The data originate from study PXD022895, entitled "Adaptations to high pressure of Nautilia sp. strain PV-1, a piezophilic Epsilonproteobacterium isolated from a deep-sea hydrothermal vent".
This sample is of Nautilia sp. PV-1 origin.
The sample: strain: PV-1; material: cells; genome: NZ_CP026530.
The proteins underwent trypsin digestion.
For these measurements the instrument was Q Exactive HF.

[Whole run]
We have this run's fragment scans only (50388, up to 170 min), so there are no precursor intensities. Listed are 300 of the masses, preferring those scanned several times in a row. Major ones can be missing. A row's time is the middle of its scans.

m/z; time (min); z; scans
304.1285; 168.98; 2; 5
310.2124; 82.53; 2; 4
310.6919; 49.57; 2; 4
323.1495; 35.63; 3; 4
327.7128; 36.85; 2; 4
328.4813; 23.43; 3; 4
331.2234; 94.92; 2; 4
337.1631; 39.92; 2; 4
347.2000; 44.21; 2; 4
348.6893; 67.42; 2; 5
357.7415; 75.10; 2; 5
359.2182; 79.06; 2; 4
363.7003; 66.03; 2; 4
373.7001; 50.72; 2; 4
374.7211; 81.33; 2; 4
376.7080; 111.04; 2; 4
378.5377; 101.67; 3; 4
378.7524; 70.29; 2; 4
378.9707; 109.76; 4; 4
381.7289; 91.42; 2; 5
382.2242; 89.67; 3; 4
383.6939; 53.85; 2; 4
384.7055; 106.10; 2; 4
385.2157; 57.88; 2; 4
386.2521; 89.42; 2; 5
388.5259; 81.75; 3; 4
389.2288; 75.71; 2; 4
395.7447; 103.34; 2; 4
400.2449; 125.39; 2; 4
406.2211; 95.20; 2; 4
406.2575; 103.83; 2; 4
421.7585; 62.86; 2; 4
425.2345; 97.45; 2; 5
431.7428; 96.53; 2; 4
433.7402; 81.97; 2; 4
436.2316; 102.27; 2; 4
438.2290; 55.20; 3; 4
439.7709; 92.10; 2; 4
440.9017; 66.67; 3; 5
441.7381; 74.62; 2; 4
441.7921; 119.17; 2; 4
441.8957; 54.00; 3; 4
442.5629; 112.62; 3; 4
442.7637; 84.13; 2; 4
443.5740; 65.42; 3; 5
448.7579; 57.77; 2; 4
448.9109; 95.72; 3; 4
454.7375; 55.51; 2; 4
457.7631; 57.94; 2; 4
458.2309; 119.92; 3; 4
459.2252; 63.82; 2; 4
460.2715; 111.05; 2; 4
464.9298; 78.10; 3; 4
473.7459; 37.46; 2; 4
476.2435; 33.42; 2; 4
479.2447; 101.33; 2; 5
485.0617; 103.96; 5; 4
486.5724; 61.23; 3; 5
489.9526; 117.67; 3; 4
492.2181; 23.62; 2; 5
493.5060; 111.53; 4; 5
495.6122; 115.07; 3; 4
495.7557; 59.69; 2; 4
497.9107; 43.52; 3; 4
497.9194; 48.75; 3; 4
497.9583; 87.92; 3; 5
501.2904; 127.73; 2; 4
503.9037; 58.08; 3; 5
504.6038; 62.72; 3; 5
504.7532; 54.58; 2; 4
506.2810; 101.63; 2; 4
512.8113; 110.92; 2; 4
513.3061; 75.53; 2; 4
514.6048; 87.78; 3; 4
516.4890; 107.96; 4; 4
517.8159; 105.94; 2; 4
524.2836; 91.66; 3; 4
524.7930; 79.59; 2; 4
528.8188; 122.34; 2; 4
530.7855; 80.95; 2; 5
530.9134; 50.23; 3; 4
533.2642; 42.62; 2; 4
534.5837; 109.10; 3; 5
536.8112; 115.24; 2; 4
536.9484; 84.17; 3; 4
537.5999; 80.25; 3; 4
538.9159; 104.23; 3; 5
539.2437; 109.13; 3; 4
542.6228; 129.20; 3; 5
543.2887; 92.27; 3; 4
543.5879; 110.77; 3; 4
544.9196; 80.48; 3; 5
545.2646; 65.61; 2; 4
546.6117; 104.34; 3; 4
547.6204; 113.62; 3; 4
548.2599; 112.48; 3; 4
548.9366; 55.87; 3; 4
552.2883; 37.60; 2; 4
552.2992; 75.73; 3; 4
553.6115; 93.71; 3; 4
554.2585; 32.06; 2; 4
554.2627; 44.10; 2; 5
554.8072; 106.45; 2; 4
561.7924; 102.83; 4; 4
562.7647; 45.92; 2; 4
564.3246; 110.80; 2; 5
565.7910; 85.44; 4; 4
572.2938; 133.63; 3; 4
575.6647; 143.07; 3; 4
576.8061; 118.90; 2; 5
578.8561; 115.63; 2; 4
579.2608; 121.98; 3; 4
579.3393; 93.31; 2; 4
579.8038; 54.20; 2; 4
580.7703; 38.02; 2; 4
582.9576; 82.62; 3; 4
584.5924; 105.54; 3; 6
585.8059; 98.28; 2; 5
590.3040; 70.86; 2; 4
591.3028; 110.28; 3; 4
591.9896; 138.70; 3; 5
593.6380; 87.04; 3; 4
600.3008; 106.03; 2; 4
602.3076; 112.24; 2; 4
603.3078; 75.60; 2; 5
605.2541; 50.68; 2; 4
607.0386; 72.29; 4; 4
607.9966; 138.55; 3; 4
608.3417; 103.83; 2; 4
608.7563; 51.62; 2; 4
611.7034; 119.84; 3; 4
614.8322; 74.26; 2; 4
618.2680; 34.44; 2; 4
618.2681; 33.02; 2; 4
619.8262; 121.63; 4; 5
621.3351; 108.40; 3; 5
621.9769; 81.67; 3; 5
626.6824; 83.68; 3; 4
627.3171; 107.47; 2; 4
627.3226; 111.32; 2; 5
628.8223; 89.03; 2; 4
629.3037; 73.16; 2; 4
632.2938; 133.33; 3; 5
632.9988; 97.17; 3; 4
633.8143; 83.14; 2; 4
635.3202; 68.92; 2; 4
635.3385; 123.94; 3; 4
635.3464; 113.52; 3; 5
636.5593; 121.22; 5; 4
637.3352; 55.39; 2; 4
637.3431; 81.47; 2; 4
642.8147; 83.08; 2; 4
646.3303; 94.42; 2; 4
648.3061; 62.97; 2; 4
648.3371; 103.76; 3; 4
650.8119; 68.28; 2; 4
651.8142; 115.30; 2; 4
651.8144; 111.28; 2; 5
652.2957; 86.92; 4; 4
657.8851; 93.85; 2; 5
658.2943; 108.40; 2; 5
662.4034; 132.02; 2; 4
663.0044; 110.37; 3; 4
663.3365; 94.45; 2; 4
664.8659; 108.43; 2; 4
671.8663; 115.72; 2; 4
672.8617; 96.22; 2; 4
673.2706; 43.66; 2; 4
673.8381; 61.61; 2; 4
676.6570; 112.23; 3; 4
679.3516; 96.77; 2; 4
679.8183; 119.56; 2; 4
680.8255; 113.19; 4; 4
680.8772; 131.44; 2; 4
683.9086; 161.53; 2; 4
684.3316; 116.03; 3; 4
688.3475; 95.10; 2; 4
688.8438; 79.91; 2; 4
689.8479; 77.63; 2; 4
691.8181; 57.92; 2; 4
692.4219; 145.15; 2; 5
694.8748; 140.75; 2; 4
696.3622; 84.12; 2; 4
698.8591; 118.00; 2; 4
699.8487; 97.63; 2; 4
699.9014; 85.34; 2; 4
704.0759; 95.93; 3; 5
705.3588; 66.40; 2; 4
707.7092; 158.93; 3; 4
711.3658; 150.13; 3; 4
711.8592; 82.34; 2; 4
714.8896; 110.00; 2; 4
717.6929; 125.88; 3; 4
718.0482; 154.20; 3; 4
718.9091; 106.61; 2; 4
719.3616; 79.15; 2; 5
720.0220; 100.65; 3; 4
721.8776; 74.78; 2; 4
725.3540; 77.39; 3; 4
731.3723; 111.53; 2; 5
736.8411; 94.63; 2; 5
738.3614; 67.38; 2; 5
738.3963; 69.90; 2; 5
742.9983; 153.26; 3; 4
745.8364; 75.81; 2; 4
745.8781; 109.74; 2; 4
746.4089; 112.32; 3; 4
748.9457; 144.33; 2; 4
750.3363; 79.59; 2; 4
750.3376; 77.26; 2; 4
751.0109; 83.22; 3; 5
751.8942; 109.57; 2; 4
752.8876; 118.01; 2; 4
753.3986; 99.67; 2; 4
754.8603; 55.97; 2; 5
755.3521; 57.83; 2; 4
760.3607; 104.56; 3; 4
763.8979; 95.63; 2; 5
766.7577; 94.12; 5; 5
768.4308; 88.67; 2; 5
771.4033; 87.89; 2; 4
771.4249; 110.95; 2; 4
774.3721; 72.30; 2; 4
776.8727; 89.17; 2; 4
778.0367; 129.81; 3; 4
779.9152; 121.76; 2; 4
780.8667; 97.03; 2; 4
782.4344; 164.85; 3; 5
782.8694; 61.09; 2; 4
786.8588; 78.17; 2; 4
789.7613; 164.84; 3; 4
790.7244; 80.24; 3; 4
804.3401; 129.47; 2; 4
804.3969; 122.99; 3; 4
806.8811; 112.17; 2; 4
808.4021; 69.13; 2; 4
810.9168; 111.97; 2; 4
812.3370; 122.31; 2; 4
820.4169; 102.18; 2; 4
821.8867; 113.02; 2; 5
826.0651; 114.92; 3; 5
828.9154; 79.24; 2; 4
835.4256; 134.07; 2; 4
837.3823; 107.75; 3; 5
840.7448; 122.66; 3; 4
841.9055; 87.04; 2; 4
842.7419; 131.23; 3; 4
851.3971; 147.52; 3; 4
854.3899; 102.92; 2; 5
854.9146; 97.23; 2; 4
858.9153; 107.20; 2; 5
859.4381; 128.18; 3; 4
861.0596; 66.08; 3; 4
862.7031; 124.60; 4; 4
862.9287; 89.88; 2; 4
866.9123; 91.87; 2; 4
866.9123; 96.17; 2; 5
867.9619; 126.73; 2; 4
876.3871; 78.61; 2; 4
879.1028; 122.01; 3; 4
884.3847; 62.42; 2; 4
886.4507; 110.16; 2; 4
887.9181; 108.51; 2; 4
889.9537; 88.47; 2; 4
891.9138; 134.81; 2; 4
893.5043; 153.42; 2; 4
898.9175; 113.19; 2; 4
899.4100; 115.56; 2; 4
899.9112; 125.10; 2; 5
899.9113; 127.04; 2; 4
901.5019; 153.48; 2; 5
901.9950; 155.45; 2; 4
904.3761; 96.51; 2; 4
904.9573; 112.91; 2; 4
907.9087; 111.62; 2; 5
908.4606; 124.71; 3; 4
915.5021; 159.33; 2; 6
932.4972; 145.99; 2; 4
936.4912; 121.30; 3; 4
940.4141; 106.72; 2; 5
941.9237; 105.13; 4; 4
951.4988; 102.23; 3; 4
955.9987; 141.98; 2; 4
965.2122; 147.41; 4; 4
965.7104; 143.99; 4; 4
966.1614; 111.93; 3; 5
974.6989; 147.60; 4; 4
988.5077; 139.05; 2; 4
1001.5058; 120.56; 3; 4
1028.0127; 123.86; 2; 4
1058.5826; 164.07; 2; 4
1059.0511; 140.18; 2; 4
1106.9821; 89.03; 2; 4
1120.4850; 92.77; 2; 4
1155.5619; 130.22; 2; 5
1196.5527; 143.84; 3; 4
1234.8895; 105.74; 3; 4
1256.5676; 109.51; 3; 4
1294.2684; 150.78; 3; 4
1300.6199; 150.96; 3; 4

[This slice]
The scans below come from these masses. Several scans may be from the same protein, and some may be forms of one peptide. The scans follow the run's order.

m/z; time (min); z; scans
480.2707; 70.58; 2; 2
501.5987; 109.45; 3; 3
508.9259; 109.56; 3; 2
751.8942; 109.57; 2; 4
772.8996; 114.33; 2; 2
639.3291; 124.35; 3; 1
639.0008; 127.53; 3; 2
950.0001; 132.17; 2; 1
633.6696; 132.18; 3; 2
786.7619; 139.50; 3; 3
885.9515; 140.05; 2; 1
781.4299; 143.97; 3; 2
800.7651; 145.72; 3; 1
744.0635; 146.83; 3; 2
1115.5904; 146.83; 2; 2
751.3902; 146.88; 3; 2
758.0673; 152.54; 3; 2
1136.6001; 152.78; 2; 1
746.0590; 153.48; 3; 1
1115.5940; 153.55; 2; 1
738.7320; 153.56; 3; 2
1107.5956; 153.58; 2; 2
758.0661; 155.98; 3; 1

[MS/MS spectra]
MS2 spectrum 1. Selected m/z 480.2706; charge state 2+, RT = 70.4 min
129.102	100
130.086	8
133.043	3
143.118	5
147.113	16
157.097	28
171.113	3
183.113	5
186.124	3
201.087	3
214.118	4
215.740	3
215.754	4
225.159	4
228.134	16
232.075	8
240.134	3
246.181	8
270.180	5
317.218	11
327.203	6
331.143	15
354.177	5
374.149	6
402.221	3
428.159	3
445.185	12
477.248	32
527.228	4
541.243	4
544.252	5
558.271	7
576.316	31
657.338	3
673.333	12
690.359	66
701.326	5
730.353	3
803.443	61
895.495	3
What each peak is: 129.102 -> a2; 690.359 -> y6; 803.443 -> y7; 477.248 -> y4; 576.316 -> y5; 157.097 -> b2; 228.134 -> int(LN); 147.113 -> y1; 331.143 -> int(VC(cam)A); 673.333 -> y6-NH3; 445.185 -> int(NVC(cam)A); 317.218 -> y3; 130.086 -> y1-NH3; 246.181 -> y2; 232.075 -> int(C(cam)A); 327.203 -> int(VLN); 374.149 -> int(NVC(cam)); 143.118 -> int(AV-CO); 270.180 -> b3; 214.118 -> int(NV); 171.113 -> int(AV); 186.124 -> int(NV-CO); 133.043 -> imm(C(cam)); 402.221 -> y7²⁺
First choice: GVLNVC(cam)AVK [secure, 99%]
Source protein: Chaperonin GroEL (groEL, B9L698, Nautilia profundicola)

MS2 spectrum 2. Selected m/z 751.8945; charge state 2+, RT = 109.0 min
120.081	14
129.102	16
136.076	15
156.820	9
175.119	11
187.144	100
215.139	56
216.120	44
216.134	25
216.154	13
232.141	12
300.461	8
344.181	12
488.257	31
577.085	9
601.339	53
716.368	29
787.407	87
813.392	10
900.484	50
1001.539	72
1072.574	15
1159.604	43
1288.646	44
What each peak is: 187.144 -> a2; 1001.539 -> y10; 215.139 -> b2; 601.339 -> y6; 900.484 -> y9; 1288.646 -> y13; 1159.604 -> y12; 488.257 -> y5; 1072.574 -> y11; 344.181 -> b3; 232.141 -> y2; 175.119 -> y1
First choice: TLESATLADLGQAGR [secure, 99%]
Source protein: Chaperonin GroEL (groEL, B9L698, Nautilia profundicola)

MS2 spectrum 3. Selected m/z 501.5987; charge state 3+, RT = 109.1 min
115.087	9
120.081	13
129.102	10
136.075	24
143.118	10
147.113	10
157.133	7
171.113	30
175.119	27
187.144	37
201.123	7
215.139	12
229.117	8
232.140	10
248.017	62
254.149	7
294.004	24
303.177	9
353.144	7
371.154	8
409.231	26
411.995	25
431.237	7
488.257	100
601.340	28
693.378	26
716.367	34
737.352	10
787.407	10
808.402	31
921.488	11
The same neutral mass as scan 2, at another charge and at about the same time. Recurring here: scan 2's b2, y1, y2, y5 and y6.
What each peak is: 488.257 -> y5; 187.144 -> a2; 716.367 -> y7; 171.113 -> int(LG); 601.340 -> y6; 175.119 -> y1; 215.139 -> b2; 143.118 -> int(LG-CO); 232.140 -> y2; 303.177 -> y3; 229.117 -> int(DL); 431.237 -> y4; 201.123 -> int(DL-CO)
First choice: TLESATLADLGQAGR [secure, 99%]
Source protein: Chaperonin GroEL (groEL, B9L698, Nautilia profundicola)

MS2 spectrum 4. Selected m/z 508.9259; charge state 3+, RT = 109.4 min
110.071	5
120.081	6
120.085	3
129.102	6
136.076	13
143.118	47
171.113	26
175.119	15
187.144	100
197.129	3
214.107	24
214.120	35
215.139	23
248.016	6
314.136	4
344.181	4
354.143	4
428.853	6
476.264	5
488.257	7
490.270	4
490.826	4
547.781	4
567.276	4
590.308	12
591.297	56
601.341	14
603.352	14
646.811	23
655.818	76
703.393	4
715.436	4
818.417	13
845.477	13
What each peak is: 187.144 -> a2; 655.818 -> y13²⁺; 591.297 -> y12²⁺; 143.118 -> int(LG-CO); 171.113 -> int(LG); 646.811 -> y13-H2O²⁺; 215.139 -> b2; 175.119 -> y1; 601.341 -> y6; 488.257 -> y5; 344.181 -> b3; 547.781 -> y11²⁺; 197.129 -> b2-H2O
First choice: TLESATLADLGQAGR with a sodium ion in place of a proton (+21.982 Da); the site is not settled [uncertain, 40%]; alternatively none of these [uncertain, 60%]
Source protein: Chaperonin GroEL (groEL, B9L698, Nautilia profundicola), if the peptide is right

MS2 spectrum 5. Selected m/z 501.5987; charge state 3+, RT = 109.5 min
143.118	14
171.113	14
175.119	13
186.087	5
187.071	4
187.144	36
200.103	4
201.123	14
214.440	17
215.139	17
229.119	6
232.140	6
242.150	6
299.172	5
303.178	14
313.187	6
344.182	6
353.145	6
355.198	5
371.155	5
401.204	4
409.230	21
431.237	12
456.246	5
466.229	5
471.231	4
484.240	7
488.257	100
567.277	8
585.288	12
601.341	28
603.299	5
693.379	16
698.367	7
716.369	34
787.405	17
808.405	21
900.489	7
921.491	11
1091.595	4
Same precursor as scan 3 and at about the same time. Shared peaks include scan 3's b2, y1, y2, y3, y4, y5 and y6.
What each peak is: 488.257 -> y5; 187.144 -> a2; 601.341 -> y6; 215.139 -> b2; 143.118 -> int(LG-CO); 171.113 -> int(LG); 303.178 -> y3; 201.123 -> int(DL-CO); 175.119 -> y1; 431.237 -> y4; 585.288 -> b6-H2O; 698.367 -> b7-H2O; 484.240 -> b5-H2O; 900.489 -> y9; 232.140 -> y2; 344.182 -> b3; 229.119 -> int(DL); 186.087 -> int(GQ); 299.172 -> int(LGQ); 603.299 -> b6; 187.071 -> int(AD); 401.204 -> int(LESA); 200.103 -> int(QA); 471.231 -> y5-NH3
First choice: TLESATLADLGQAGR [secure, 99%]
Source protein: Chaperonin GroEL (groEL, B9L698, Nautilia profundicola)

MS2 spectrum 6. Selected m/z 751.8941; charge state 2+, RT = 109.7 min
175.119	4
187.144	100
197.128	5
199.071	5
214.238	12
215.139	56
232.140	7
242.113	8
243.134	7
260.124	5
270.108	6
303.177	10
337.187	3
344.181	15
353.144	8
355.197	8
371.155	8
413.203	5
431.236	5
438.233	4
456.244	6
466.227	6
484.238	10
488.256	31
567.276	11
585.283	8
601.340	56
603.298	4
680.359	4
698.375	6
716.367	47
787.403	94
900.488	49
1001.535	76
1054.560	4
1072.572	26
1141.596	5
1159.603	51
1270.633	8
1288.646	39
Same neutral mass as scan 3, at another charge. Shared peaks include that scan's b2, y1, y2, y3, y4, y5, y6 and y7.
What each peak is: 187.144 -> a2; 787.403 -> y8; 1001.535 -> y10; 215.139 -> b2; 601.340 -> y6; 1159.603 -> y12; 900.488 -> y9; 716.367 -> y7; 1288.646 -> y13; 488.256 -> y5; 344.181 -> b3; 303.177 -> y3; 484.238 -> b5-H2O; 585.283 -> b6-H2O; 1270.633 -> y13-H2O; 242.113 -> int(SAT-H2O); 243.134 -> int(LE); 232.140 -> y2; 698.375 -> b7-H2O; 413.203 -> b4-H2O; 1141.596 -> y12-H2O; 431.236 -> y4; 260.124 -> int(SAT); 197.128 -> b2-H2O; 175.119 -> y1; 603.298 -> b6
First choice: TLESATLADLGQAGR [secure, 99%]
Source protein: Chaperonin GroEL (groEL, B9L698, Nautilia profundicola)

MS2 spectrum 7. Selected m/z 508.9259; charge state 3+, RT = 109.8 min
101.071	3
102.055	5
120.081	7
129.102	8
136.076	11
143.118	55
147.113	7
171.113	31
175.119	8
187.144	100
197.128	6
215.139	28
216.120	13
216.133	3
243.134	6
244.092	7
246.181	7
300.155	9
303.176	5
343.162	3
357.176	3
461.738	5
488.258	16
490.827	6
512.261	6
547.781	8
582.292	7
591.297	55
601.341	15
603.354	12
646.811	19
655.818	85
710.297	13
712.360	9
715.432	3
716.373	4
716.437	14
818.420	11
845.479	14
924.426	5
Relative to scan 2, the neutral mass is about 21.98 Da heavier. Recurring here: that scan's b2, y1, y5 and y6.
What each peak is: 187.144 -> a2; 655.818 -> y13²⁺; 591.297 -> y12²⁺; 143.118 -> int(LG-CO); 171.113 -> int(LG); 215.139 -> b2; 646.811 -> y13-H2O²⁺; 488.258 -> y5; 601.341 -> y6; 216.120 -> y4²⁺; 712.360 -> y14²⁺; 175.119 -> y1; 547.781 -> y11²⁺; 582.292 -> y12-H2O²⁺; 512.261 -> y10²⁺; 197.128 -> b2-H2O; 243.134 -> int(LE); 303.176 -> y3; 924.426 -> b9; 461.738 -> y9²⁺; 102.055 -> imm(E); 716.373 -> b7; 101.071 -> imm(Q)
First choice: TLESATLADLGQAGR + a sodium ion in place of a proton (+21.982 Da) (site open) [probable, 90%]
Source protein: Chaperonin GroEL (groEL, B9L698, Nautilia profundicola)

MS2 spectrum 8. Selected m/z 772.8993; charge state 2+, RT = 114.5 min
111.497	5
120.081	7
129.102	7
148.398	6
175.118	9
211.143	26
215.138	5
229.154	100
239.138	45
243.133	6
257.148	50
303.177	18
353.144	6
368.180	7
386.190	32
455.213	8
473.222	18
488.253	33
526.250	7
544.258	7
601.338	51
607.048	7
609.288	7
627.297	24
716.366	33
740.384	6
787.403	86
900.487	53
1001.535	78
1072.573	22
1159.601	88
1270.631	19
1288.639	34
Compared with scan 2, this peptide measures about 42.01 Da heavier. Shared peaks include scan 2's y1, y5, y6, y9, y10, y11, y12 and y13. Shifted by that mass: that scan's b2 to 257.148, b3 to 386.190.
What each peak is: 229.154 -> a2; 1159.601 -> y12; 787.403 -> y8; 1001.535 -> y10; 900.487 -> y9; 601.338 -> y6; 257.148 -> b2; 239.138 -> b2-H2O; 1288.639 -> y13; 488.253 -> y5; 716.366 -> y7; 386.190 -> b3; 627.297 -> b6-H2O; 1072.573 -> y11; 1270.631 -> y13-H2O; 473.222 -> b4; 303.177 -> y3; 175.118 -> y1; 455.213 -> b4-H2O; 544.258 -> b5; 368.180 -> b3-H2O; 526.250 -> b5-H2O; 243.133 -> int(LE); 740.384 -> b7-H2O; 215.138 -> int(TL)
First choice: (ac)-TLESATLADLGQAGR [favoured, 80%]; alternatively none of these [outside chance, 20%]
Source protein: Chaperonin GroEL (groEL, B9L698, Nautilia profundicola), if the peptide is right

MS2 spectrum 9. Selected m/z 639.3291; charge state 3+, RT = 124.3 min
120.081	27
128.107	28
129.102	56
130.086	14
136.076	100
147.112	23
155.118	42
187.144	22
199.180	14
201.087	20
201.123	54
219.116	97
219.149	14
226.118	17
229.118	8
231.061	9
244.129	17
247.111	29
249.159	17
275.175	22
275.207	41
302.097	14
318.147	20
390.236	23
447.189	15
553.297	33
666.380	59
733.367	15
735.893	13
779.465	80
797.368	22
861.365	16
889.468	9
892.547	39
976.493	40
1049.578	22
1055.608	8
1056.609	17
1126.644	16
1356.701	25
What each peak is: 136.076 -> imm(Y); 219.116 -> a2; 779.465 -> y6; 666.380 -> y5; 129.102 -> y1-H2O; 201.123 -> int(LN(deam)-CO); 275.207 -> y2; 892.547 -> y7; 553.297 -> y4; 247.111 -> b2; 1356.701 -> y11; 147.112 -> y1; 390.236 -> y3; 797.368 -> b8-CH4SO; 201.087 -> int(AE); 318.147 -> b3; 244.129 -> int(DK); 861.365 -> b8; 1126.644 -> y9; 447.189 -> b4; 130.086 -> y1-NH3; 302.097 -> int(N(deam)DA); 231.061 -> int(N(deam)D); 229.118 -> int(LN(deam)); 1055.608 -> y8
First choice: M(ox)VAELN(deam)DAYILLYDKK [probable, 95%]
Source protein: Chaperonin GroEL (groEL, B9L698, Nautilia profundicola)

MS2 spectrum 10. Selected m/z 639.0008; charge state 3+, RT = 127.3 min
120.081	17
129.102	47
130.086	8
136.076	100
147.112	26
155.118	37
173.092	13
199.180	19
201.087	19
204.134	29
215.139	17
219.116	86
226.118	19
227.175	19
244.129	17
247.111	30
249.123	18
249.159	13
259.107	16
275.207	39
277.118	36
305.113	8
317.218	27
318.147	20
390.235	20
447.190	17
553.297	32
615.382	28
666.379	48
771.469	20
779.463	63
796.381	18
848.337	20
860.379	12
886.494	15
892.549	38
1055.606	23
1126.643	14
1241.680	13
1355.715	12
Relative to scan 9, this peptide measures about 0.98 Da lighter. The peaks in common include scan 9's y2, y3, y4, y5, y6, y7, y8 and y9. Moved by the same mass: scan 9's b8 to 860.379, y11 to 1355.715.
What each peak is: 136.076 -> imm(Y); 219.116 -> a2; 779.463 -> y6; 666.379 -> y5; 129.102 -> y1-H2O; 275.207 -> y2; 892.549 -> y7; 553.297 -> y4; 247.111 -> b2; 147.112 -> y1; 1055.606 -> y8; 390.235 -> y3; 318.147 -> b3; 227.175 -> int(IL); 199.180 -> int(IL-CO); 201.087 -> int(AE); 796.381 -> b8-CH4SO; 447.190 -> b4; 244.129 -> int(DK); 1126.643 -> y9; 173.092 -> int(AE-CO); 1241.680 -> y10; 860.379 -> b8; 1355.715 -> y11; 130.086 -> y1-NH3
First choice: M(ox)VAELNDAYILLYDKK [secure, 99%]
Source protein: Chaperonin GroEL (groEL, B9L698, Nautilia profundicola)

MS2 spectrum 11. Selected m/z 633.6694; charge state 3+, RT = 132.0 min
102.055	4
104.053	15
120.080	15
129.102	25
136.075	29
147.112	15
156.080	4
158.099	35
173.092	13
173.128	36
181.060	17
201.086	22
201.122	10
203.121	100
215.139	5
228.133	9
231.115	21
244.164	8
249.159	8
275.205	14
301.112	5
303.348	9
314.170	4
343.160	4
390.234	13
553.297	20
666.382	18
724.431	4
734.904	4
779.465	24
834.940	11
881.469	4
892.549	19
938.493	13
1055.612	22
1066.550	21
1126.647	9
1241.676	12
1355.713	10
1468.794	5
Relative to scan 10, the neutral mass is about 15.99 Da lighter. Recurring here: that scan's y4, y5, y6, y7, y8, y9, y10 and y11. Moved by the same mass: scan 10's b2 to 231.115.
What each peak is: 203.121 -> a2; 136.075 -> imm(Y); 129.102 -> y1-H2O; 779.465 -> y6; 1055.612 -> y8; 201.086 -> int(AE); 231.115 -> b2; 553.297 -> y4; 892.549 -> y7; 666.382 -> y5; 147.112 -> y1; 104.053 -> imm(M); 275.205 -> y2; 173.092 -> int(AE-CO); 390.234 -> y3; 1241.676 -> y10; 834.940 -> y14²⁺; 1355.713 -> y11; 228.133 -> int(LN); 1126.647 -> y9; 301.112 -> int(NDA); 1468.794 -> y12; 314.170 -> int(AEL); 734.904 -> y12²⁺; 343.160 -> int(LND); 102.055 -> imm(E)
First choice: MVAELNDAYILLYDKK [secure, 99%]
Source protein: Chaperonin GroEL (groEL, B9L698, Nautilia profundicola)

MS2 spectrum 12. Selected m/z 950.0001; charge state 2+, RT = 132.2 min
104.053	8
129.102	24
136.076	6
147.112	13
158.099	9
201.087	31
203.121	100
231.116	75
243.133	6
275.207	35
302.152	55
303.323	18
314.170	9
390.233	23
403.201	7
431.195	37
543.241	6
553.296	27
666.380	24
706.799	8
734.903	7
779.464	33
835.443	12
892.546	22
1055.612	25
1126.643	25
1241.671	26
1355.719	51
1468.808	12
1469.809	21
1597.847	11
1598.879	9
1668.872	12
Same neutral mass as scan 11, at another charge and at about the same time. The peaks in common include that scan's y6, y7, y8, y9, y10, y11, y12 and y12²⁺.
What each peak is: 203.121 -> a2; 231.116 -> b2; 302.152 -> b3; 1355.719 -> y11; 431.195 -> b4; 275.207 -> y2; 779.464 -> y6; 201.087 -> int(AE); 553.296 -> y4; 1241.671 -> y10; 1055.612 -> y8; 1126.643 -> y9; 129.102 -> y1-H2O; 666.380 -> y5; 390.233 -> y3; 892.546 -> y7; 1469.809 -> y12 13C; 147.112 -> y1; 1468.808 -> y12; 1668.872 -> y14; 1597.847 -> y13; 314.170 -> int(AEL); 104.053 -> imm(M); 403.201 -> a4; 734.903 -> y12²⁺; 243.133 -> int(EL); 136.076 -> imm(Y)
First choice: MVAELNDAYILLYDKK [secure, 99%]
Source protein: Chaperonin GroEL (groEL, B9L698, Nautilia profundicola)

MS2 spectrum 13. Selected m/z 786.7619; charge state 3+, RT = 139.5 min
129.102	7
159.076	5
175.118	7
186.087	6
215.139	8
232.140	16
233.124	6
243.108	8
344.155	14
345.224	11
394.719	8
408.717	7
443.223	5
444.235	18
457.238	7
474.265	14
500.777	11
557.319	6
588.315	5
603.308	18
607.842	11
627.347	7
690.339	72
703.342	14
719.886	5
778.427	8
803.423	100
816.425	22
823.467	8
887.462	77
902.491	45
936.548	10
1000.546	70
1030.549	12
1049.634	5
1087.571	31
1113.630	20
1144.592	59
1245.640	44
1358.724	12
What each peak is: 803.423 -> y7; 887.462 -> b8; 690.339 -> y6; 1000.546 -> b9; 1144.592 -> y11; 902.491 -> y8; 1245.640 -> y12; 1087.571 -> y10; 816.425 -> b7; 1113.630 -> b10; 603.308 -> y5; 444.235 -> b8²⁺; 232.140 -> y2; 474.265 -> y4; 344.155 -> int(TGGQ); 703.342 -> b6; 1030.549 -> y9; 1358.724 -> y13; 345.224 -> y3; 500.777 -> b9²⁺; 607.842 -> b11²⁺; 936.548 -> b9-CH4SO; 778.427 -> b15²⁺; 823.467 -> b8-CH4SO; 215.139 -> int(LT); 243.108 -> int(GGQ); 457.238 -> y4-NH3; 175.118 -> y1; 627.347 -> b12-H2O²⁺; 408.717 -> b7²⁺; 186.087 -> int(GQ); 557.319 -> b10²⁺; 588.315 -> b5; 159.076 -> int(TG); 1049.634 -> b10-CH4SO; 719.886 -> b14-H2O²⁺
First choice: KAM(ox)LQDIAILTGGQVISEELGR [secure, 99%]
Source protein: Chaperonin GroEL (groEL, B9L698, Nautilia profundicola)

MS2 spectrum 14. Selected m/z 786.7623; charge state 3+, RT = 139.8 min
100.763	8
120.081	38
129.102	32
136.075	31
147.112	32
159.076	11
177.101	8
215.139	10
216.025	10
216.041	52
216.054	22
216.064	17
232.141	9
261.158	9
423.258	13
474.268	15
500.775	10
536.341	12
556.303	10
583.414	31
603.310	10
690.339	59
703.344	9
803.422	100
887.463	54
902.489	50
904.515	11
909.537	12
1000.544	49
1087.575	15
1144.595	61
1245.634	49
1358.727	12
The same precursor as scan 13 and at about the same time. The peaks in common include scan 13's y5, y6, y7, y8, y10, y11, y12 and y13.
What each peak is: 803.422 -> y7; 1144.595 -> y11; 690.339 -> y6; 887.463 -> b8; 902.489 -> y8; 1000.544 -> b9; 1245.634 -> y12; 474.268 -> y4; 1087.575 -> y10; 1358.727 -> y13; 159.076 -> int(TG); 500.775 -> b9²⁺; 603.310 -> y5; 215.139 -> int(LT); 703.344 -> b6; 232.141 -> y2
First choice: KAM(ox)LQDIAILTGGQVISEELGR [secure, 99%]
Source protein: Chaperonin GroEL (groEL, B9L698, Nautilia profundicola)

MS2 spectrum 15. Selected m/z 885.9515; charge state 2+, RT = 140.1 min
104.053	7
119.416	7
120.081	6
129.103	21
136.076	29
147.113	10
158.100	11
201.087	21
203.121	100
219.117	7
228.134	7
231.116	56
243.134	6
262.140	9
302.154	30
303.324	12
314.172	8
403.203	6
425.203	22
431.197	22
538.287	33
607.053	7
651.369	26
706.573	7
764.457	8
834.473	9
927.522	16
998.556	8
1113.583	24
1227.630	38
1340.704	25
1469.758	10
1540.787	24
Compared with scan 12, the neutral mass is about 128.10 Da lighter. Shared peaks include that scan's b2, b3, b4 and y1. Moved by the same mass: that scan's y3 to 262.140 (y2 here), y4 to 425.203 (y3 here), y5 to 538.287 (y4 here), y6 to 651.369 (y5 here), y7 to 764.457 (y6 here).
What each peak is: 203.121 -> a2; 231.116 -> b2; 1227.630 -> y10; 538.287 -> y4; 302.154 -> b3; 136.076 -> imm(Y); 651.369 -> y5; 1340.704 -> y11; 1540.787 -> y13; 1113.583 -> y9; 425.203 -> y3; 431.197 -> b4; 201.087 -> int(AE); 129.103 -> y1-H2O; 927.522 -> y7; 147.113 -> y1; 1469.758 -> y12; 262.140 -> y2; 764.457 -> y6; 998.556 -> y8; 314.172 -> int(AEL); 228.134 -> int(LN); 104.053 -> imm(M); 243.134 -> int(EL); 403.203 -> a4
First choice: MVAELNDAYILLYDK [secure, 99%]
Source protein: Chaperonin GroEL (groEL, B9L698, Nautilia profundicola)

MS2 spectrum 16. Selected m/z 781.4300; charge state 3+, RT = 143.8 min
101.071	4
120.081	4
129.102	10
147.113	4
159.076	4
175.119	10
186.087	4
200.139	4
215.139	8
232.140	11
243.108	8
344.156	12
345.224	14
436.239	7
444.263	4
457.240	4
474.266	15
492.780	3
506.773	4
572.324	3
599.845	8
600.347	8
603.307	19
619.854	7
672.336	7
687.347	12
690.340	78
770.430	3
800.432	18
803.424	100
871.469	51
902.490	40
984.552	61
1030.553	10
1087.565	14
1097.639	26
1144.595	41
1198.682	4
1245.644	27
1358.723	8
Compared with scan 13, this peptide measures about 16.00 Da lighter. The peaks in common include scan 13's y6, y7, y8, y9, y10, y11, y12 and y13. Moved by the same mass, divided by the ion's charge: scan 13's b5 to 572.324, b6 to 687.347, b7 to 800.432, b8 to 871.469, b8²⁺ to 436.239.
What each peak is: 803.424 -> y7; 690.340 -> y6; 984.552 -> b9; 871.469 -> b8; 1144.595 -> y11; 902.490 -> y8; 1245.644 -> y12; 1097.639 -> b10; 603.307 -> y5; 800.432 -> b7; 474.266 -> y4; 1087.565 -> y10; 345.224 -> y3; 687.347 -> b6; 344.156 -> int(TGGQ); 232.140 -> y2; 1030.553 -> y9; 175.119 -> y1; 215.139 -> int(LT); 600.347 -> b11²⁺ 13C; 243.108 -> int(GGQ); 599.845 -> b11²⁺; 1358.723 -> y13; 436.239 -> b8²⁺; 672.336 -> y6-H2O; 1198.682 -> b11; 200.139 -> b2; 506.773 -> y9-H2O²⁺; 186.087 -> int(GQ); 159.076 -> int(TG); 457.240 -> y4-NH3; 444.263 -> b4; 101.071 -> imm(Q); 492.780 -> b9²⁺; 770.430 -> b15²⁺; 572.324 -> b5
First choice: KAMLQDIAILTGGQVISEELGR [secure, 99%]
Source protein: Chaperonin GroEL (groEL, B9L698, Nautilia profundicola)

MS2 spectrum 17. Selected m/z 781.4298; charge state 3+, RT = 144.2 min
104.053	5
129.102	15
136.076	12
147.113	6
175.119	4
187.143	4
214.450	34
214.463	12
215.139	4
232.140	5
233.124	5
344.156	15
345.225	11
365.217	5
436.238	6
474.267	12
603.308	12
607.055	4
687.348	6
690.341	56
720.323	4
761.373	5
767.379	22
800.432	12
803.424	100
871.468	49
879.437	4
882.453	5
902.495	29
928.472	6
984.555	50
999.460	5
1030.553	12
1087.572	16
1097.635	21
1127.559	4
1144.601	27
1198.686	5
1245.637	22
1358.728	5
Same precursor as scan 16 and at about the same time. Shared peaks include scan 16's y6, y7, y8, y9, y10, y11, y12 and y13.
What each peak is: 803.424 -> y7; 690.341 -> y6; 984.555 -> b9; 871.468 -> b8; 902.495 -> y8; 1144.601 -> y11; 1245.637 -> y12; 1097.635 -> b10; 1087.572 -> y10; 344.156 -> int(TGGQ); 603.308 -> y5; 800.432 -> b7; 474.267 -> y4; 1030.553 -> y9; 345.225 -> y3; 436.238 -> b8²⁺; 687.348 -> b6; 1198.686 -> b11; 1358.728 -> y13; 104.053 -> imm(M); 232.140 -> y2; 215.139 -> int(LT); 1127.559 -> y11-NH3; 175.119 -> y1; 187.143 -> int(LT-CO)
First choice: KAMLQDIAILTGGQVISEELGR [secure, 99%]
Source protein: Chaperonin GroEL (groEL, B9L698, Nautilia profundicola)

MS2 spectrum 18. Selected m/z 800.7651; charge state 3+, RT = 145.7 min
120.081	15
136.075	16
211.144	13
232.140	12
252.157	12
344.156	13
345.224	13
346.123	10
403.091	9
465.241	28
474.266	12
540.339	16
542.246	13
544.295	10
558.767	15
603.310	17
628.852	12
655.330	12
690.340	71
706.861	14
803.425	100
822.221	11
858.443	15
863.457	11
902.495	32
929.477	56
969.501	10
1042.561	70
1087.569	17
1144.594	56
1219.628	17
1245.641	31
Compared with scan 14, the neutral mass is about 42.01 Da heavier. Shared peaks include that scan's y4, y5, y6, y7, y8, y10, y11 and y12. Shifted by that mass: that scan's b8 to 929.477, b9 to 1042.561.
What each peak is: 803.425 -> y7; 690.340 -> y6; 1042.561 -> b9; 1144.594 -> y11; 929.477 -> b8; 902.495 -> y8; 1245.641 -> y12; 465.241 -> b8²⁺; 1087.569 -> y10; 603.310 -> y5; 858.443 -> b7; 345.224 -> y3; 344.156 -> int(TGGQ); 474.266 -> y4; 628.852 -> b11²⁺; 232.140 -> y2; 346.123 -> int(SEE); 544.295 -> y10²⁺
First choice: (ac)-KAM(ox)LQDIAILTGGQVISEELGR [favoured, 80%]; alternatively none of these [outside chance, 20%]
Source protein: Chaperonin GroEL (groEL, B9L698, Nautilia profundicola), if the peptide is right

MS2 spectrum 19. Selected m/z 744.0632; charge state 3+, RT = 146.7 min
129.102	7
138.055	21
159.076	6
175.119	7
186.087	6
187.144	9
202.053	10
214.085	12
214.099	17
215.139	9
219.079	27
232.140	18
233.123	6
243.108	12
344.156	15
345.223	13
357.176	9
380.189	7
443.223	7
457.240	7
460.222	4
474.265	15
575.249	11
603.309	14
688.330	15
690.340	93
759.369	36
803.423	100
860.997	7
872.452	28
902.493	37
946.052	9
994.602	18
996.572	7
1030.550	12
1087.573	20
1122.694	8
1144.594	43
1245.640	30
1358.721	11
Against scan 13, the neutral mass is about 128.10 Da lighter. Recurring here: that scan's y6, y7, y8, y9, y10, y11, y12 and y13. Shifted by that mass: scan 13's b5 to 460.222 (b4 here), b6 to 575.249 (b5 here), b7 to 688.330 (b6 here), b8 to 759.369 (b7 here), b9 to 872.452 (b8 here).
What each peak is: 803.423 -> y7; 690.340 -> y6; 1144.594 -> y11; 902.493 -> y8; 759.369 -> b7; 1245.640 -> y12; 872.452 -> b8; 219.079 -> b2; 1087.573 -> y10; 232.140 -> y2; 344.156 -> int(TGGQ); 474.265 -> y4; 688.330 -> b6; 603.309 -> y5; 345.223 -> y3; 1030.550 -> y9; 243.108 -> int(GGQ); 1358.721 -> y13; 575.249 -> b5; 357.176 -> int(LQD); 187.144 -> int(LT-CO); 215.139 -> int(LT); 175.119 -> y1; 457.240 -> y4-NH3; 159.076 -> int(TG); 186.087 -> int(GQ); 460.222 -> b4
First choice: AM(ox)LQDIAILTGGQVISEELGR [secure, 99%]
Source protein: Chaperonin GroEL (groEL, B9L698, Nautilia profundicola)

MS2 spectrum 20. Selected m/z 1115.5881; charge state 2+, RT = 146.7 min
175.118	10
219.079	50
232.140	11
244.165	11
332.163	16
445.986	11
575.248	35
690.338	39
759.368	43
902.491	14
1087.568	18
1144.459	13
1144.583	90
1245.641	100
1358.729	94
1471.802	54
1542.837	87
Same neutral mass as scan 19, in a different charge state and at about the same time. The peaks in common include scan 19's y1, y2, y6, y8, y10, y11, y12 and y13.
What each peak is: 1245.641 -> y12; 1358.729 -> y13; 1144.583 -> y11; 1542.837 -> y15; 1471.802 -> y14; 219.079 -> b2; 759.368 -> b7; 690.338 -> y6; 575.248 -> b5; 1087.568 -> y10; 332.163 -> b3; 902.491 -> y8; 232.140 -> y2; 175.118 -> y1
First choice: AM(ox)LQDIAILTGGQVISEELGR [secure, 99%]
Source protein: Chaperonin GroEL (groEL, B9L698, Nautilia profundicola)

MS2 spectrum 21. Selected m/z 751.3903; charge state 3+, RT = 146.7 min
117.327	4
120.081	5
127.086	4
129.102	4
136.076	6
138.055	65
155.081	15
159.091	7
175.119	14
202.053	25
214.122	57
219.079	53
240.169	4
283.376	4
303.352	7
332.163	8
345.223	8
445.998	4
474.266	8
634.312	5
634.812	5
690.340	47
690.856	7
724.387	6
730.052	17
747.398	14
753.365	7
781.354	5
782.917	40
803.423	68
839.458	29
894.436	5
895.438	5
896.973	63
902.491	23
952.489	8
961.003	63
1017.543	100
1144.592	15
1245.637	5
What each peak is: -
First choice: unassigned

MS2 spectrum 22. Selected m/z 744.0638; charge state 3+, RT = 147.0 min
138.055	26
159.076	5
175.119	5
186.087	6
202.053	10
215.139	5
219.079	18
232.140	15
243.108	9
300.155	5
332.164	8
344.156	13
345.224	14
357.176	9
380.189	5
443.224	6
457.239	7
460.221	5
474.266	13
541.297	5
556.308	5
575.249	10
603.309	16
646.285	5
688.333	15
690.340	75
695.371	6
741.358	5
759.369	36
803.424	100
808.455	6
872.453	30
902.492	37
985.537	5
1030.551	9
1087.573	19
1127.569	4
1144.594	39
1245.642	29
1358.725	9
Same precursor as scan 19 and at about the same time. Recurring here: scan 19's y6, y7, y8, y9, y10, y11, y12 and y13.
What each peak is: 803.424 -> y7; 690.340 -> y6; 1144.594 -> y11; 902.492 -> y8; 759.369 -> b7; 872.453 -> b8; 1245.642 -> y12; 1087.573 -> y10; 219.079 -> b2; 603.309 -> y5; 232.140 -> y2; 688.333 -> b6; 345.224 -> y3; 344.156 -> int(TGGQ); 474.266 -> y4; 575.249 -> b5; 243.108 -> int(GGQ); 357.176 -> int(LQD); 1358.725 -> y13; 1030.551 -> y9; 332.164 -> b3; 457.239 -> y4-NH3; 695.371 -> b7-CH4SO; 186.087 -> int(GQ); 808.455 -> b8-CH4SO; 175.119 -> y1; 159.076 -> int(TG); 215.139 -> int(LT); 460.221 -> b4; 985.537 -> b9; 300.155 -> int(DIA); 741.358 -> b7-H2O; 1127.569 -> y11-NH3
First choice: AM(ox)LQDIAILTGGQVISEELGR [secure, 99%]
Source protein: Chaperonin GroEL (groEL, B9L698, Nautilia profundicola)

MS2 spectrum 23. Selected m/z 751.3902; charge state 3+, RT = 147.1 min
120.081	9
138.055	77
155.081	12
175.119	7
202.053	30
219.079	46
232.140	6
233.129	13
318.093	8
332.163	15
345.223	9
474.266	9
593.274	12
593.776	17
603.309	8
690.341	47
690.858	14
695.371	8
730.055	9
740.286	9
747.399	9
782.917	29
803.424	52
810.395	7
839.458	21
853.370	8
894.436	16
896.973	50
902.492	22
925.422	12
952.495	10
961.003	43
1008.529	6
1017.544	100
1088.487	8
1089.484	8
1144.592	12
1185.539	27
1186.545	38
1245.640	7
What each peak is: -
First choice: no reliable match

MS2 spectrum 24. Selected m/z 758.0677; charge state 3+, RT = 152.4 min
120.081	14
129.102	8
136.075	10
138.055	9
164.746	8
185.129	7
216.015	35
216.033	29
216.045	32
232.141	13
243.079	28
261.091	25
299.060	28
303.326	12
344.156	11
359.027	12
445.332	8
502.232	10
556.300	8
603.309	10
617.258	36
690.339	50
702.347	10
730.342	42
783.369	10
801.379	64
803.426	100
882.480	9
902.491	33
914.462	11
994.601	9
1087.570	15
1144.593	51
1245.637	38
Compared with scan 22, the neutral mass is about 42.01 Da heavier. The peaks in common include that scan's y2, y5, y6, y7, y8, y10, y11 and y12. Moved by the same mass: that scan's b2 to 261.091, b4 to 502.232, b5 to 617.258, b6 to 730.342, b7 to 801.379.
What each peak is: 803.426 -> y7; 801.379 -> b7; 1144.593 -> y11; 690.339 -> y6; 730.342 -> b6; 1245.637 -> y12; 617.258 -> b5; 902.491 -> y8; 243.079 -> b2-H2O; 261.091 -> b2; 1087.570 -> y10; 232.141 -> y2; 344.156 -> int(TGGQ); 914.462 -> b8; 702.347 -> a6; 603.309 -> y5; 502.232 -> b4; 783.369 -> b7-H2O; 185.129 -> int(IA)
First choice: (ac)-AM(ox)LQDIAILTGGQVISEELGR [probable, 85%]; alternatively none of these [outside chance, 15%]
Source protein: Chaperonin GroEL (groEL, B9L698, Nautilia profundicola)

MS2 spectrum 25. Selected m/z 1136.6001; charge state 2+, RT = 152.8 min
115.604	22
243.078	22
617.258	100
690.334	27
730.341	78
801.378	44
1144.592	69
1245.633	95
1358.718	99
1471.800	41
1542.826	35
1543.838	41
What each peak is: 617.258 -> b5; 1358.718 -> y13; 1245.633 -> y12; 730.341 -> b6; 1144.592 -> y11; 801.378 -> b7; 1543.838 -> y15 13C; 1471.800 -> y14; 1542.826 -> y15; 690.334 -> y6; 243.078 -> b2-H2O
First choice: (ac)-AM(ox)LQDIAILTGGQVISEELGR [outside chance, 35%]; alternatively none of these [favoured, 65%]
Source protein: Chaperonin GroEL (groEL, B9L698, Nautilia profundicola), if the peptide is right

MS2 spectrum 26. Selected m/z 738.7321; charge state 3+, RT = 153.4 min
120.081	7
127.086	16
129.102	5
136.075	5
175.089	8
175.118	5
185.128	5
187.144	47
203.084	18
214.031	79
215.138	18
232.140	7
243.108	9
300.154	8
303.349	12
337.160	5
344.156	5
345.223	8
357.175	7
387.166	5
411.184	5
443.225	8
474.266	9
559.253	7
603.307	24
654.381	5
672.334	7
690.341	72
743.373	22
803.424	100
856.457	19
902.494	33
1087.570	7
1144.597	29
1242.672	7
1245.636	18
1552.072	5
Against scan 20, this peptide measures about 15.99 Da lighter. Recurring here: that scan's y1, y2, y6, y8, y10, y11 and y12. Moved by the same mass: that scan's b5 to 559.253, b7 to 743.373.
What each peak is: 803.424 -> y7; 690.341 -> y6; 187.144 -> int(LT-CO); 902.494 -> y8; 1144.597 -> y11; 603.307 -> y5; 743.373 -> b7; 856.457 -> b8; 215.138 -> int(LT); 1245.636 -> y12; 203.084 -> b2; 243.108 -> int(GGQ); 474.266 -> y4; 300.154 -> int(DIA); 175.089 -> a2; 345.223 -> y3; 232.140 -> y2; 357.175 -> int(LQD); 1087.570 -> y10; 559.253 -> b5; 672.334 -> b6; 344.156 -> int(TGGQ); 337.160 -> y6-NH3²⁺; 175.118 -> y1; 185.128 -> int(IA)
First choice: AMLQDIAILTGGQVISEELGR [secure, 99%]
Source protein: Chaperonin GroEL (groEL, B9L698, Nautilia profundicola)

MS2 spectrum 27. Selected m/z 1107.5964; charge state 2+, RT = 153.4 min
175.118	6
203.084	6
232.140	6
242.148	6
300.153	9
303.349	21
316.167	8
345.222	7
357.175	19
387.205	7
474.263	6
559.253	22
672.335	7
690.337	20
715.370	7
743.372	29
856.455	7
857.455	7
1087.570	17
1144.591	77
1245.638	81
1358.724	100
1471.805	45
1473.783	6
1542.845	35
Same neutral mass as scan 26, at another charge and at about the same time. Recurring here: scan 26's y1, y2, y3, y4, y6, y10, y11 and y12.
What each peak is: 1358.724 -> y13; 1245.638 -> y12; 1144.591 -> y11; 1471.805 -> y14; 1542.845 -> y15; 743.372 -> b7; 559.253 -> b5; 690.337 -> y6; 357.175 -> int(LQD); 1087.570 -> y10; 300.153 -> int(DIA); 316.167 -> b3; 857.455 -> b8 13C; 856.455 -> b8; 672.335 -> b6; 345.222 -> y3; 242.148 -> int(LQ); 232.140 -> y2; 175.118 -> y1; 203.084 -> b2; 474.263 -> y4
First choice: AMLQDIAILTGGQVISEELGR [secure, 99%]
Source protein: Chaperonin GroEL (groEL, B9L698, Nautilia profundicola)

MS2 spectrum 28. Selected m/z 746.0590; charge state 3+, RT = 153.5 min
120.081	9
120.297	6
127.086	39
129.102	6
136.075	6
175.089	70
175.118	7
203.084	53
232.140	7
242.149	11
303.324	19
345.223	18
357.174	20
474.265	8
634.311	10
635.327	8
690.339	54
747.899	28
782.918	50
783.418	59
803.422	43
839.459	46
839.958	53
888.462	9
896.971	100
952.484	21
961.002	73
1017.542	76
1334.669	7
What each peak is: -
First choice: no peptide assigned

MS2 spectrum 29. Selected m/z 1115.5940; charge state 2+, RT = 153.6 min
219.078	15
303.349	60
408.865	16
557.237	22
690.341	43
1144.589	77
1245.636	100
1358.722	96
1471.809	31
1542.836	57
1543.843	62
The same neutral mass as scan 22, at another charge, but 7 min later. Recurring here: that scan's b2, y6, y11, y12 and y13.
What each peak is: 1245.636 -> y12; 1358.722 -> y13; 1144.589 -> y11; 1543.843 -> y15 13C; 1542.836 -> y15; 690.341 -> y6; 1471.809 -> y14; 557.237 -> b5-H2O; 219.078 -> b2
First choice: AM(ox)LQDIAILTGGQVISEELGR [probable, 90%]
Source protein: Chaperonin GroEL (groEL, B9L698, Nautilia profundicola)

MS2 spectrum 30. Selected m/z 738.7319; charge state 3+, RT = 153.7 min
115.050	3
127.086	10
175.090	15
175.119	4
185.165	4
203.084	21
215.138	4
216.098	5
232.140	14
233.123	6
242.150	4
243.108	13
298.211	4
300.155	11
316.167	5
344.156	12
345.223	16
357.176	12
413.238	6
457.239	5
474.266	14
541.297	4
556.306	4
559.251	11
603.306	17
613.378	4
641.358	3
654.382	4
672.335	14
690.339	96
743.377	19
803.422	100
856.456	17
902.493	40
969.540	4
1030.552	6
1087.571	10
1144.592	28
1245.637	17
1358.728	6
Same precursor as scan 26 and at about the same time. Recurring here: that scan's y4, y5, y6, y7, y8, y10, y11 and y12.
What each peak is: 803.422 -> y7; 690.339 -> y6; 902.493 -> y8; 1144.592 -> y11; 203.084 -> b2; 743.377 -> b7; 856.456 -> b8; 1245.637 -> y12; 603.306 -> y5; 345.223 -> y3; 175.090 -> a2; 672.335 -> b6; 232.140 -> y2; 474.266 -> y4; 243.108 -> int(GGQ); 357.176 -> int(LQD); 344.156 -> int(TGGQ); 559.251 -> b5; 300.155 -> int(DIA); 1087.571 -> y10; 413.238 -> int(DIAI); 1358.728 -> y13; 1030.552 -> y9; 457.239 -> y4-NH3; 216.098 -> int(TGG); 316.167 -> b3; 175.119 -> y1; 969.540 -> b9; 215.138 -> int(LT); 298.211 -> int(IAI); 242.150 -> int(LQ); 115.050 -> int(GG)
First choice: AMLQDIAILTGGQVISEELGR [secure, 99%]
Source protein: Chaperonin GroEL (groEL, B9L698, Nautilia profundicola)

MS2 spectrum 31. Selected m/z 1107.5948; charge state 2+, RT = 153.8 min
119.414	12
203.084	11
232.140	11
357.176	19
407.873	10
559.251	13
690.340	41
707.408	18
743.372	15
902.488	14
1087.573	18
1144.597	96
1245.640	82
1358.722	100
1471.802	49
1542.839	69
Same neutral mass as scan 26, in a different charge state and at about the same time. Recurring here: scan 26's b5, b7, y2, y6, y8, y10, y11 and y12.
What each peak is: 1358.722 -> y13; 1144.597 -> y11; 1245.640 -> y12; 1542.839 -> y15; 1471.802 -> y14; 690.340 -> y6; 357.176 -> int(LQD); 1087.573 -> y10; 743.372 -> b7; 902.488 -> y8; 559.251 -> b5; 232.140 -> y2; 203.084 -> b2
First choice: AMLQDIAILTGGQVISEELGR [secure, 99%]
Source protein: Chaperonin GroEL (groEL, B9L698, Nautilia profundicola)

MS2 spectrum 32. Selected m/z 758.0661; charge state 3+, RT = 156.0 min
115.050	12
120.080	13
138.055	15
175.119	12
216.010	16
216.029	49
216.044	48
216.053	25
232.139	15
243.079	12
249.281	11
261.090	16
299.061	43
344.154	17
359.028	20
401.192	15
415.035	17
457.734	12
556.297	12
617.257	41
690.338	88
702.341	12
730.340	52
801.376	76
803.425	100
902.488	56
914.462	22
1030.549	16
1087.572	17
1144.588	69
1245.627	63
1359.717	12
Same precursor as scan 24, but 4 min later. Recurring here: that scan's b8, y2, y6, y7, y8, y10, y11 and y12.
What each peak is: 803.425 -> y7; 690.338 -> y6; 801.376 -> b7; 1144.588 -> y11; 1245.627 -> y12; 902.488 -> y8; 730.340 -> b6; 617.257 -> b5; 914.462 -> b8; 344.154 -> int(TGGQ); 1087.572 -> y10; 1030.549 -> y9; 261.090 -> b2; 232.139 -> y2; 115.050 -> int(GG); 175.119 -> y1; 702.341 -> a6; 243.079 -> b2-H2O
First choice: (ac)-AM(ox)LQDIAILTGGQVISEELGR [favoured, 75%]; alternatively none of these [outside chance, 25%]
Source protein: Chaperonin GroEL (groEL, B9L698, Nautilia profundicola), if the peptide is right

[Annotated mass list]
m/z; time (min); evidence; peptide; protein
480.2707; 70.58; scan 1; GVLNVC(cam)AVK; groEL
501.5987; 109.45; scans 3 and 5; TLESATLADLGQAGR; groEL
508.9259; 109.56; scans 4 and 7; TLESATLADLGQAGR with a sodium ion in place of a proton (+21.982 Da); the site is not settled; groEL
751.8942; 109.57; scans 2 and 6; TLESATLADLGQAGR; groEL
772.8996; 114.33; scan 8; (ac)-TLESATLADLGQAGR (uncertain); groEL, if the peptide is right
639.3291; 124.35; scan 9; M(ox)VAELN(deam)DAYILLYDKK; groEL
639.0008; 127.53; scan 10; M(ox)VAELNDAYILLYDKK; groEL
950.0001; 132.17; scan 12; MVAELNDAYILLYDKK; groEL
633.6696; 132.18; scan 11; MVAELNDAYILLYDKK; groEL
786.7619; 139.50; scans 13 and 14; KAM(ox)LQDIAILTGGQVISEELGR; groEL
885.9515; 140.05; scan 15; MVAELNDAYILLYDK; groEL
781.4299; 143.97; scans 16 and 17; KAMLQDIAILTGGQVISEELGR; groEL
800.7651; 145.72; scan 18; (ac)-KAM(ox)LQDIAILTGGQVISEELGR (uncertain); groEL, if the peptide is right
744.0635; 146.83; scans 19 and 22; AM(ox)LQDIAILTGGQVISEELGR; groEL
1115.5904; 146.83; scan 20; AM(ox)LQDIAILTGGQVISEELGR; groEL
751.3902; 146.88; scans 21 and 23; no label; -
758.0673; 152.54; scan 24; (ac)-AM(ox)LQDIAILTGGQVISEELGR; groEL
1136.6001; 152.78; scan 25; (ac)-AM(ox)LQDIAILTGGQVISEELGR (only a guess); groEL, if the peptide is right
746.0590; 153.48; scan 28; no label; -
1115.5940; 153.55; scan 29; AM(ox)LQDIAILTGGQVISEELGR; groEL
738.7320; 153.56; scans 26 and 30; AMLQDIAILTGGQVISEELGR; groEL
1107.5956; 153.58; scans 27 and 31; AMLQDIAILTGGQVISEELGR; groEL
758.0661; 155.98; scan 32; (ac)-AM(ox)LQDIAILTGGQVISEELGR (uncertain); groEL, if the peptide is right

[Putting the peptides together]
- Scans 1, 2, 3, 5, 6, 7, 9, 10, 11, 12, 13, 14, 15, 16, 17, 19, 20, 22, 24, 26, 27, 29, 30 and 31: 6 peptides of Chaperonin GroEL (groEL, B9L698, Nautilia profundicola). These scans cover residues 211-226, 270-278 and 287-323 of its 545 residues. Scans 4, 8, 18, 25 and 32 may belong here too.